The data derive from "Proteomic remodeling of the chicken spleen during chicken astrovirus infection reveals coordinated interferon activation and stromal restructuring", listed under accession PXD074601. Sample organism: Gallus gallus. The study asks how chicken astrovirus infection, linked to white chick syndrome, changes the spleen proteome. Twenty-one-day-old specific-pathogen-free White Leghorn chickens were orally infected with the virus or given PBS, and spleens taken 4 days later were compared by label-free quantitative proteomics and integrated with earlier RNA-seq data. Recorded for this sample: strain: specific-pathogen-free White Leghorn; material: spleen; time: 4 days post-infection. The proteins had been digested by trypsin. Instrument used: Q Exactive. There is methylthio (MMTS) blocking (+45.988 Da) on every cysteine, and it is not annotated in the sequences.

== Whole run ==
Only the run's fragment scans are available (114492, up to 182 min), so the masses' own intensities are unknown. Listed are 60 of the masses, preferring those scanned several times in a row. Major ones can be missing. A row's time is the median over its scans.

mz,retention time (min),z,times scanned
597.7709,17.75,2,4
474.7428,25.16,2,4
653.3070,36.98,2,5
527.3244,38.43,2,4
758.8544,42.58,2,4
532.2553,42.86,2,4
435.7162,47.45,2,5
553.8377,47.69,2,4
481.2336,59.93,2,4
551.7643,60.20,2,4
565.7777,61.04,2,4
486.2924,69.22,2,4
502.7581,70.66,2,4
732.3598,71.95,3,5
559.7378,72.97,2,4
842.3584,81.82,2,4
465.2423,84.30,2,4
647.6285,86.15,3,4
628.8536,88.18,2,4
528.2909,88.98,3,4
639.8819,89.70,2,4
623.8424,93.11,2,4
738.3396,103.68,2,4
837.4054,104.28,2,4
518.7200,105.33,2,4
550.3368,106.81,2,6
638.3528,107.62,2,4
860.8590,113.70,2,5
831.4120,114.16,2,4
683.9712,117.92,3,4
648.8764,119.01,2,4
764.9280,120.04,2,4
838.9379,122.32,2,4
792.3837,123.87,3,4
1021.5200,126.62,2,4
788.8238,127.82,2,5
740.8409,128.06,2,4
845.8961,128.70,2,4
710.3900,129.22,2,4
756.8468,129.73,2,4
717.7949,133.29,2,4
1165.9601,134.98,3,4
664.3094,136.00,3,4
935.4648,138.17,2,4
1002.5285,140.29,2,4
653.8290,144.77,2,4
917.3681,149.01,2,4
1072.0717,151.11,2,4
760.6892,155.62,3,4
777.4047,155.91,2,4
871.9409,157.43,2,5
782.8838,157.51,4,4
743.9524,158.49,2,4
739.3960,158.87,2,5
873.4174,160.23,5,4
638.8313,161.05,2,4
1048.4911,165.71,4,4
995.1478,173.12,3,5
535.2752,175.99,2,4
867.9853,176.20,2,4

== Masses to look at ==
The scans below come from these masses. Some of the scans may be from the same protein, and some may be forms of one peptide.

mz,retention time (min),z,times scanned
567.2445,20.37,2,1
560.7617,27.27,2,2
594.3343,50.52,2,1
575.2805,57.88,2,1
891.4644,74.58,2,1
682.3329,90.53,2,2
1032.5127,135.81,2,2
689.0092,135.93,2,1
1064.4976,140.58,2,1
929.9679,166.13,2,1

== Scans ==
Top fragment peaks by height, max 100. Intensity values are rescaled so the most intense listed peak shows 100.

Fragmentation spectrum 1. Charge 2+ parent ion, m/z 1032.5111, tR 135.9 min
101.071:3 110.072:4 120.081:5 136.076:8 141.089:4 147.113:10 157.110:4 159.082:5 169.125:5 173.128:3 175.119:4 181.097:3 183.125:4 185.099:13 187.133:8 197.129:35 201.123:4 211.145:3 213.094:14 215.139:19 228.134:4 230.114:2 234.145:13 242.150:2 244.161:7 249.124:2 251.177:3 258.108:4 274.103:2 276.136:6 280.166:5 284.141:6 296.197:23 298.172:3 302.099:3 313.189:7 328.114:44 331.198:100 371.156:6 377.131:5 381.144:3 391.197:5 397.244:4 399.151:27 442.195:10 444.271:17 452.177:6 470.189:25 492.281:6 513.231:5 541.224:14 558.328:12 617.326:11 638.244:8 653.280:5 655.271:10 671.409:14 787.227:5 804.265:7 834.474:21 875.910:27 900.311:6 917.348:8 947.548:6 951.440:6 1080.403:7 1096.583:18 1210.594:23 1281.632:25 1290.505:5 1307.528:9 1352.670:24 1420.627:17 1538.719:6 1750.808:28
Candidates:
- LTVPDDAAANCIYLNIPSK | very strong, 99%
Source protein: Dimethylarginine dimethylaminohydrolase 1 (F1NKG5)
Fragment matches: Imm-Y at 136.076, y1 at 147.113, TV-CO internal at 173.128, b2-H2O at 197.129, TV internal at 201.123, IP internal at 211.145, b2 at 215.139, LN internal at 228.134, y2 at 234.145, DAA internal at 258.108, b3-H2O at 296.197, DDA internal at 302.099, y3-H2O at 313.189, PDD internal at 328.114, y3 at 331.198, NCI internal at 377.131, YLN internal at 391.197, PDDA internal at 399.151, PDDAA internal at 470.189, PDDAAA internal at 541.224, y5 at 558.328, y6 at 671.409, y7 at 834.474, y16^2 at 875.910, y8 at 947.548, b10-NH3 at 951.440, y10 at 1210.594, y11 at 1281.632, y12 at 1352.670, y14 at 1538.719, y16 at 1750.808

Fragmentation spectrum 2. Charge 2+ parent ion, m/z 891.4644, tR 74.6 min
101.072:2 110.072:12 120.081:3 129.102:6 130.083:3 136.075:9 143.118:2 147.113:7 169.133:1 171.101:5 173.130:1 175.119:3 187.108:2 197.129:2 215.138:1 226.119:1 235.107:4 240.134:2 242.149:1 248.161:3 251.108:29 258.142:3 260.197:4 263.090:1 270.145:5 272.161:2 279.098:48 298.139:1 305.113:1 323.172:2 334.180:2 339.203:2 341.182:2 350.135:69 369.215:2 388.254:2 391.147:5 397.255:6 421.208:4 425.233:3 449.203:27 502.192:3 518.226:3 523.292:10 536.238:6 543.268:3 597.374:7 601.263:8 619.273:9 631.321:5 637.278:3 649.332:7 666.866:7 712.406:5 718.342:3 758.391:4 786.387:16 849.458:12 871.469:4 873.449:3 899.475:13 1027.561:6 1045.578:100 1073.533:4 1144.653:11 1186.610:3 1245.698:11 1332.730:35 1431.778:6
Candidates:
- DYAVSTVPVHDSLHLK picked at isotope +1 | very strong, 99%
Source protein: Dimethylarginine dimethylaminohydrolase 1 (F1NKG5)
Fragment matches: Imm-H at 110.072, y1-H2O at 129.102, Imm-Y at 136.075, y1 at 147.113, VP-CO internal at 169.133, VS internal at 187.108, VP internal at 197.129, YA internal at 235.107, y2 at 260.197, b2 at 279.098, b3 at 350.135, y3 at 397.255, a4 at 421.208, b4 at 449.203, b5-H2O at 518.226, y9^2 at 523.292, b5 at 536.238, y5 at 597.374, b6-H2O at 619.273, b6 at 637.278, PVHDSL internal at 649.332, y12^2 at 666.866, y6 at 712.406, b7-H2O at 718.342, y7 at 849.458, y9-H2O at 1027.561, y9 at 1045.578, y10 at 1144.653, y11 at 1245.698, y12 at 1332.730, y13 at 1431.778

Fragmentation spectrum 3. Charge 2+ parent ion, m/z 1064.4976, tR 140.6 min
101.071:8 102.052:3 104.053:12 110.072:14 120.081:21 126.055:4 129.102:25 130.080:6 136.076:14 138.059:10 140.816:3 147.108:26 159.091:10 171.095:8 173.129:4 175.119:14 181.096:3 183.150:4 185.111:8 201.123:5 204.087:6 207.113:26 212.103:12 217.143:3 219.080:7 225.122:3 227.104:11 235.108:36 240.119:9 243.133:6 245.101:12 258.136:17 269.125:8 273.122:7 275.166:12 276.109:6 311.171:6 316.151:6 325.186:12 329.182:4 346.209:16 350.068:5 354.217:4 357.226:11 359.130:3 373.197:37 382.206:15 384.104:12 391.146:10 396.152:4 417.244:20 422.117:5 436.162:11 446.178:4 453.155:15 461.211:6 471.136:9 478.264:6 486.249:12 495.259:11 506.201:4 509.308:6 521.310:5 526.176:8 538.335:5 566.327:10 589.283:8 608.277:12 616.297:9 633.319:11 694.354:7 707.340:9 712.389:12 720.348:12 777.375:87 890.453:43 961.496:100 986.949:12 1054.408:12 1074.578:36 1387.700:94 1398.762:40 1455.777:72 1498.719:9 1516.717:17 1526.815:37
Candidates:
- SFCSMAGPNLIAIGSSEAAQK | very strong, 99%
Source protein: Dimethylarginine dimethylaminohydrolase 1 (F1NKG5)
Fragment matches: Imm-Q at 101.071, Imm-M at 104.053, Imm-F at 120.081, y1-H2O at 129.102, a2 at 207.113, PN internal at 212.103, SM internal at 219.080, b2 at 235.108, GPN internal at 269.125, y2 at 275.166, PNL internal at 325.186, y3-NH3 at 329.182, y3 at 346.209, GPNL internal at 382.206, b3 at 384.104, y4 at 417.244, b4 at 471.136, PNLIA internal at 509.308, y6-NH3 at 616.297, y6 at 633.319, y7 at 720.348, y8 at 777.375, y9 at 890.453, y10 at 961.496, b10 at 1054.408, y11 at 1074.578, y14 at 1398.762, y15 at 1455.777, y16 at 1526.815

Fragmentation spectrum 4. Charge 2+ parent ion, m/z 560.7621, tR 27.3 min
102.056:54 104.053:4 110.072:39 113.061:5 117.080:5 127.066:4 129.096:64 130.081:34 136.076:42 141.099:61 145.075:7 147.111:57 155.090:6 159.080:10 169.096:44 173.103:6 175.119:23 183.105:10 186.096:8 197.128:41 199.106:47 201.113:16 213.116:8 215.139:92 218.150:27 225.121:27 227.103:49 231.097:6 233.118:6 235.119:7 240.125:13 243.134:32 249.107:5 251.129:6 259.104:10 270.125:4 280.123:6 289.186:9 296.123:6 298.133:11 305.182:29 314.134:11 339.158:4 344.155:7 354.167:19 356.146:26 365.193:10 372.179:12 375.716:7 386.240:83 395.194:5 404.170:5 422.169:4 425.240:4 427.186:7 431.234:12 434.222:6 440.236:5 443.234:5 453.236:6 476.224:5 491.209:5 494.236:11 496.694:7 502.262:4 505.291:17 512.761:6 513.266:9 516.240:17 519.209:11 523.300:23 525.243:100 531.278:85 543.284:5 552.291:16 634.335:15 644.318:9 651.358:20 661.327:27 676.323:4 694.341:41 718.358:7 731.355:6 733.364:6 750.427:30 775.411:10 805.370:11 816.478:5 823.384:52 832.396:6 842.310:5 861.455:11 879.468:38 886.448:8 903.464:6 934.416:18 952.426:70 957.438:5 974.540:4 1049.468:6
Candidates:
- APEEYPESAK | very strong, 99%
Source protein: Dimethylarginine dimethylaminohydrolase 1 (F1NKG5)
Fragment matches: Imm-E at 102.056, Imm-Y at 136.076, y1 at 147.111, b2 at 169.096, y2 at 218.150, PES-H2O internal at 296.123, y3 at 305.182, PES internal at 314.134, y6-NH3^2 at 339.158, PEE internal at 356.146, b4 at 427.186, y4 at 434.222, y5-H2O at 513.266, y9-H2O^2 at 516.240, PEEY internal at 519.209, y9^2 at 525.243, y5 at 531.278, y6 at 694.341, y7-H2O at 805.370, y7 at 823.384, y8-H2O at 934.416, y8 at 952.426

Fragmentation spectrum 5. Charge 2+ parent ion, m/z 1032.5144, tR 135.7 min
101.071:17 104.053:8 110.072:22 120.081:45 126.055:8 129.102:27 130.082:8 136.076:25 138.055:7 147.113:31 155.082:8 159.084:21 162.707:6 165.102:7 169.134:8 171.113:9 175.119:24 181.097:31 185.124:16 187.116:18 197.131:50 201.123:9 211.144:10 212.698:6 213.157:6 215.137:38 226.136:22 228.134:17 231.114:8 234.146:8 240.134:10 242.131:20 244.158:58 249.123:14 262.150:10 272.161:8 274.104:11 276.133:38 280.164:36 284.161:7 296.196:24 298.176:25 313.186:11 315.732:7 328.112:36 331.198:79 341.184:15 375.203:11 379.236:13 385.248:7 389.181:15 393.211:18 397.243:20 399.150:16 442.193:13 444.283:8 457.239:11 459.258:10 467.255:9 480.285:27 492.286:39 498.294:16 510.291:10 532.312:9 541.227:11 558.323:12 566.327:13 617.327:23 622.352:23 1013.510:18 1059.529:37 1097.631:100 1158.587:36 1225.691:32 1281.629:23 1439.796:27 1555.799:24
Same precursor as scan 1 and at about the same time. Recurring here: that scan's b2, y1, y2, y3, y5 and y11.
Candidates:
- LTVPDDAAANCIYLNIPSK | strong, 90%
Source protein: Dimethylarginine dimethylaminohydrolase 1 (F1NKG5)
Fragment matches: y1-H2O at 129.102, Imm-Y at 136.076, y1 at 147.113, b2-H2O at 197.131, b2 at 215.137, y2 at 234.146, b3-H2O at 296.196, y3-H2O at 313.186, y3 at 331.198, y4 at 444.283, y5 at 558.323, y11 at 1281.629

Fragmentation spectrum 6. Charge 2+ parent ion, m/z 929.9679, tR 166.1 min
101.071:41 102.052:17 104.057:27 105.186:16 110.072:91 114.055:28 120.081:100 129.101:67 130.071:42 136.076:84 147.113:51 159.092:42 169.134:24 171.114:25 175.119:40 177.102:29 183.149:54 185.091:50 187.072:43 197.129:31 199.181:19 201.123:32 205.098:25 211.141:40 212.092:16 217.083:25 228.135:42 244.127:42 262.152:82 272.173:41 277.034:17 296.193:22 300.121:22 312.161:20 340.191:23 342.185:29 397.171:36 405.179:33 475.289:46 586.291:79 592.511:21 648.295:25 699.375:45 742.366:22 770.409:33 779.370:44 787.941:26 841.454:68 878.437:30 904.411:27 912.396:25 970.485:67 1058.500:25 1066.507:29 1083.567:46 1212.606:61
Candidates:
- GFEALEELEAALGEQPR | strong, 90%
Source protein: Protein mono-ADP-ribosyltransferase PARP3 (PARP3, E1BSI0)
Fragment matches: Imm-Q at 101.071, Imm-F at 120.081, y1 at 175.119, a2 at 177.102, b2 at 205.098, y2 at 272.173, b4 at 405.179, y5 at 586.291, y6 at 699.375, y7 at 770.409, y8 at 841.454, y9 at 970.485, y10 at 1083.567, y11 at 1212.606

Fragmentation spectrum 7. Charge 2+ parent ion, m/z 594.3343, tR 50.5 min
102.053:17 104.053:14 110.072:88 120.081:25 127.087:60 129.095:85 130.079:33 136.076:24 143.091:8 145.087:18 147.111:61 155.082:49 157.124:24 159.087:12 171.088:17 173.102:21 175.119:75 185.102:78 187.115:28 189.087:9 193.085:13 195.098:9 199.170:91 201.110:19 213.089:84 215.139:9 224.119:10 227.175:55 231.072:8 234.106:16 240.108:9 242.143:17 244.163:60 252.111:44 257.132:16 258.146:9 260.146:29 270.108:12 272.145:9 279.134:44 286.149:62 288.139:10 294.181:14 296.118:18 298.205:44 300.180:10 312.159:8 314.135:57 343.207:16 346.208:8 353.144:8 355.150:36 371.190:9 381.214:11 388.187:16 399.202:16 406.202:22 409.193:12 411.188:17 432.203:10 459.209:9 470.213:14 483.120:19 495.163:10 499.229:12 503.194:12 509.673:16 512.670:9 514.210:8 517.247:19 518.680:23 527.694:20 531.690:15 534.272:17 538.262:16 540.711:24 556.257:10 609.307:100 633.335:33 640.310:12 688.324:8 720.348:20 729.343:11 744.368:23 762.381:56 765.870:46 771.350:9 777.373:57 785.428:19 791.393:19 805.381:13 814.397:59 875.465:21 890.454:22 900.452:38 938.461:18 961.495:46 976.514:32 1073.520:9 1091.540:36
Compared with scan 3, this peptide measures about 940.33 Da lighter. Recurring here: scan 3's y3, y7, y8, y9 and y10.
Candidates:
- LIAIGSSEAAQK | strong, 90%
Source protein: Dimethylarginine dimethylaminohydrolase 1 (F1NKG5)
Fragment matches: Imm-E at 102.053, y1 at 147.111, b2 at 227.175, y2-NH3 at 258.146, y3 at 346.208, y7 at 720.348, y8 at 777.373, y9 at 890.454, y10 at 961.495

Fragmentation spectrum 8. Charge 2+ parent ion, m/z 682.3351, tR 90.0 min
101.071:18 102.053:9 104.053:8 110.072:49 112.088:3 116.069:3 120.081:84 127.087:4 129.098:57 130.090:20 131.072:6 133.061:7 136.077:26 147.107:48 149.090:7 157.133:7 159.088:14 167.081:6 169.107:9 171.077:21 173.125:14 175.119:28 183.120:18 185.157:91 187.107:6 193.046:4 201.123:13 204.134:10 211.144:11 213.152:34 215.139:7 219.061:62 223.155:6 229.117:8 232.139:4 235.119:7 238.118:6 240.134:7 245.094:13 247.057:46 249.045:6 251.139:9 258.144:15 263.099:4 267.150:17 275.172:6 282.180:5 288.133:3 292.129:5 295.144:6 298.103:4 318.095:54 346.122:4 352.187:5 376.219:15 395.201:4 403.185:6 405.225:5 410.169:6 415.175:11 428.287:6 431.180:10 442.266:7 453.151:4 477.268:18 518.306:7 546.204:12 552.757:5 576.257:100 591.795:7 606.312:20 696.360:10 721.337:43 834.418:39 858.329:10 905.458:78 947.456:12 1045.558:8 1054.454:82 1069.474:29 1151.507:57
Candidates:
- VLPCALDETTQK | very strong, 99%
Source protein: Protein mono-ADP-ribosyltransferase PARP3 (PARP3, E1BSI0)
Fragment matches: Imm-Q at 101.071, y2-NH3 at 258.144, y2 at 275.172, PCA internal at 318.095, DET internal at 346.122, y3 at 376.219, LPCA internal at 431.180, y4 at 477.268, PCALD internal at 546.204, y10^2 at 576.257, y5 at 606.312, y6 at 721.337, y7 at 834.418, y8 at 905.458, y9 at 1054.454, y10 at 1151.507

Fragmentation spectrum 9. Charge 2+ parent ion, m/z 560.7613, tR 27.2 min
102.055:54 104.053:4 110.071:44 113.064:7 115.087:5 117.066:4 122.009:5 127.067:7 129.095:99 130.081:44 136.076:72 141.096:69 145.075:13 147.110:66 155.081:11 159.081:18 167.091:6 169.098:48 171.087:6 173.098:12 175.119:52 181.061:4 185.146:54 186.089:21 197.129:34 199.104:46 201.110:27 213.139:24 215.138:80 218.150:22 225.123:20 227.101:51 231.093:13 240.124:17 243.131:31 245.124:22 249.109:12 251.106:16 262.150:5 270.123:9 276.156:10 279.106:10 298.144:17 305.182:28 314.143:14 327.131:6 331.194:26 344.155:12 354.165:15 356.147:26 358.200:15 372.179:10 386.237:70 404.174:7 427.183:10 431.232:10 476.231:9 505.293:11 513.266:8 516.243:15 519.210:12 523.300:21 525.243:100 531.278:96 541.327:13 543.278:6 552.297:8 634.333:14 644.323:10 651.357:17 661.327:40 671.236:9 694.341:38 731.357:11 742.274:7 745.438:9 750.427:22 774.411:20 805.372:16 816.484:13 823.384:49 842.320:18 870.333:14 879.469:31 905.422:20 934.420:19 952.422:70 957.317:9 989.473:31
The same precursor as scan 4 and at about the same time. Shared peaks include that scan's y1, y2, y3, y5, y6, y7, y8 and y9^2.
Candidates:
- APEEYPESAK | very strong, 99%
Source protein: Dimethylarginine dimethylaminohydrolase 1 (F1NKG5)
Fragment matches: Imm-E at 102.055, Imm-Y at 136.076, y1 at 147.110, b2 at 169.098, y2 at 218.150, y3 at 305.182, PEE internal at 356.147, b4 at 427.183, y5-H2O at 513.266, y9-H2O^2 at 516.243, PEEY internal at 519.210, y9^2 at 525.243, y5 at 531.278, y6 at 694.341, y7-H2O at 805.372, y7 at 823.384, y8-H2O at 934.420, y8 at 952.422

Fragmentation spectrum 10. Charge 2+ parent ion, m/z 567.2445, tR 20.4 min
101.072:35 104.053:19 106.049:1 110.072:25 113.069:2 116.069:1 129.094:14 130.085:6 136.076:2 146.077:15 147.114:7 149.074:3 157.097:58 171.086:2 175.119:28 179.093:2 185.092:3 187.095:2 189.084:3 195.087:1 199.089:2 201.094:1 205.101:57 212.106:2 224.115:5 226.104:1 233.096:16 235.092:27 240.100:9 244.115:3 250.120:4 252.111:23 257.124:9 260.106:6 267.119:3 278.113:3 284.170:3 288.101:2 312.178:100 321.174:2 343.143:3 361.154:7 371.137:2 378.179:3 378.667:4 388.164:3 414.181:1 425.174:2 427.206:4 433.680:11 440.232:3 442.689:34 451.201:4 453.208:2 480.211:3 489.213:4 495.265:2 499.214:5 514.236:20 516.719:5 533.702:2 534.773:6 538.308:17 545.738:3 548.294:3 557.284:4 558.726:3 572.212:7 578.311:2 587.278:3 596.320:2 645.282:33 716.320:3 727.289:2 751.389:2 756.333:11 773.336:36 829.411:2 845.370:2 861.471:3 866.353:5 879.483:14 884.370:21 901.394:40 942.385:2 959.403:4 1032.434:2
Candidates:
- TMQQMSDHR | very strong, 99%
Source protein: Dimethylarginine dimethylaminohydrolase 1 (F1NKG5)
Fragment matches: Imm-Q at 101.072, Imm-M at 104.053, Imm-H at 110.072, y1 at 175.119, a2 at 205.101, b2 at 233.096, QQ internal at 257.124, MQ internal at 260.106, y2 at 312.178, b3-H2O at 343.143, b3 at 361.154, MQQ internal at 388.164, y3 at 427.206, y7-NH3^2 at 442.689, y7^2 at 451.201, b4 at 489.213, y4 at 514.236, y8^2 at 516.719, parent-NH3^2 at 558.726, y5 at 645.282, y6 at 773.336, y7-NH3 at 884.370, y7 at 901.394, y8 at 1032.434

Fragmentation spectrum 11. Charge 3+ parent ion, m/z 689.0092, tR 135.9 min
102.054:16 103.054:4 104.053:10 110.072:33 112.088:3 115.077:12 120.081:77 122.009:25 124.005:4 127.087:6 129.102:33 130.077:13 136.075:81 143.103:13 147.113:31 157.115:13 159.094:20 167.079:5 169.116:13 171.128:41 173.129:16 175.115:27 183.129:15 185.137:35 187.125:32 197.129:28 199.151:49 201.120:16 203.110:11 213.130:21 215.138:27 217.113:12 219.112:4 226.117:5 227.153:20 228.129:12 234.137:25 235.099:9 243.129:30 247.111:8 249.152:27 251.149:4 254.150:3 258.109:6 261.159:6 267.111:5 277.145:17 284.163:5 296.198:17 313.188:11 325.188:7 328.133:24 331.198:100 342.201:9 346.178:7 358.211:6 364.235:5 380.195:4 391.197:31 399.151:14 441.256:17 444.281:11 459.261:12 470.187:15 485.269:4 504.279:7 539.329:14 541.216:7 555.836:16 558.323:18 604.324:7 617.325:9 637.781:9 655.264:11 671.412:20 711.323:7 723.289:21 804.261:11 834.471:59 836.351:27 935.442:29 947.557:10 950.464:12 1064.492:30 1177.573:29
Candidates:
- LTVPDDAAANCIYLNIPSK picked at isotope +1 | strong, 90%
Source protein: Dimethylarginine dimethylaminohydrolase 1 (F1NKG5)
Fragment matches: y1-H2O at 129.102, Imm-Y at 136.075, y1 at 147.113, b2-H2O at 197.129, b2 at 215.138, DAA internal at 258.109, b3-H2O at 296.198, y3-H2O at 313.188, NIP internal at 325.188, y3 at 331.198, YLN internal at 391.197, PDDA internal at 399.151, y4 at 444.281, PDDAA internal at 470.187, IYLN internal at 504.279, y5 at 558.323, y6 at 671.412, y7 at 834.471, y8 at 947.557, b10-H2O at 950.464

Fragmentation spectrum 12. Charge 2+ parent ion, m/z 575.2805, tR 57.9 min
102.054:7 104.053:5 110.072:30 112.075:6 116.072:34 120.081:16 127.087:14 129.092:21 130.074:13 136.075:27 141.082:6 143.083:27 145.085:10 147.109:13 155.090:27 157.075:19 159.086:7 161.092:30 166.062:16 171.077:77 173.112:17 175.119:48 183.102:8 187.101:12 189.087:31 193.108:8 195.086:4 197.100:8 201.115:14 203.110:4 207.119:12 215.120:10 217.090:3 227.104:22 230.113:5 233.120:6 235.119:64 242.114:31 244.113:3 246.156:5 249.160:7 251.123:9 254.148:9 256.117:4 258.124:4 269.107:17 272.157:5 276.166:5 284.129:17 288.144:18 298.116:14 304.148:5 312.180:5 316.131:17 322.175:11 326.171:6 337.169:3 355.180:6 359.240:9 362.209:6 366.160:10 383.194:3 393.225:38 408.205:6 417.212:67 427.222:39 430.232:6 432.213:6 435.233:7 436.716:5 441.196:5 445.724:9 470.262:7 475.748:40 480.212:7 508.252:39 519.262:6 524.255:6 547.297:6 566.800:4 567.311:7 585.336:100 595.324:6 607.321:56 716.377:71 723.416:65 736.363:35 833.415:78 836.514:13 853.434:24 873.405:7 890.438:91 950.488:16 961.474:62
Candidates:
- STAGPEVDFAR | very strong, 99%
Source protein: Dimethylarginine dimethylaminohydrolase 1 (F1NKG5)
Fragment matches: Imm-E at 102.054, Imm-F at 120.081, a2 at 161.092, b2-H2O at 171.077, y1 at 175.119, b2 at 189.087, TAG internal at 230.113, b3-H2O at 242.114, y2 at 246.156, PEV internal at 326.171, GPEV internal at 383.194, y3 at 393.225, y7-H2O^2 at 408.205, y7^2 at 417.212, y8-H2O^2 at 436.716, PEVD internal at 441.196, y8^2 at 445.724, y4 at 508.252, y5 at 607.321, y6 at 736.363, y7 at 833.415, y8-NH3 at 873.405, y8 at 890.438, y9 at 961.474

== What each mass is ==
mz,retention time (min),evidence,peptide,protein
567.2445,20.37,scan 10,TMQQMSDHR,Dimethylarginine dimethylaminohydrolase 1 (F1NKG5)
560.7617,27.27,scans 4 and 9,APEEYPESAK,Dimethylarginine dimethylaminohydrolase 1 (F1NKG5)
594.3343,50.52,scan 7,LIAIGSSEAAQK,Dimethylarginine dimethylaminohydrolase 1 (F1NKG5)
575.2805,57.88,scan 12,STAGPEVDFAR,Dimethylarginine dimethylaminohydrolase 1 (F1NKG5)
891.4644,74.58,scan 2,DYAVSTVPVHDSLHLK picked at isotope +1,Dimethylarginine dimethylaminohydrolase 1 (F1NKG5)
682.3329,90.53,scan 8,VLPCALDETTQK,PARP3
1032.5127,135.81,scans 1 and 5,LTVPDDAAANCIYLNIPSK,Dimethylarginine dimethylaminohydrolase 1 (F1NKG5)
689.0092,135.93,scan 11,LTVPDDAAANCIYLNIPSK picked at isotope +1,Dimethylarginine dimethylaminohydrolase 1 (F1NKG5)
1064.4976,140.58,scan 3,SFCSMAGPNLIAIGSSEAAQK,Dimethylarginine dimethylaminohydrolase 1 (F1NKG5)
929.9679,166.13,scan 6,GFEALEELEAALGEQPR,PARP3

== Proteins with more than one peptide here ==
- Scans 1, 2, 3, 4, 5, 7, 9, 10, 11 and 12: 7 peptides of Dimethylarginine dimethylaminohydrolase 1 (F1NKG5). These scans cover residues 69-79, 197-233, 237-245, 249-267 and 275-284 of its 322 residues.
- Scans 6 and 8: 2 peptides of Protein mono-ADP-ribosyltransferase PARP3 (PARP3, E1BSI0). These scans cover residues 181-192 and 230-246 of its 526 residues.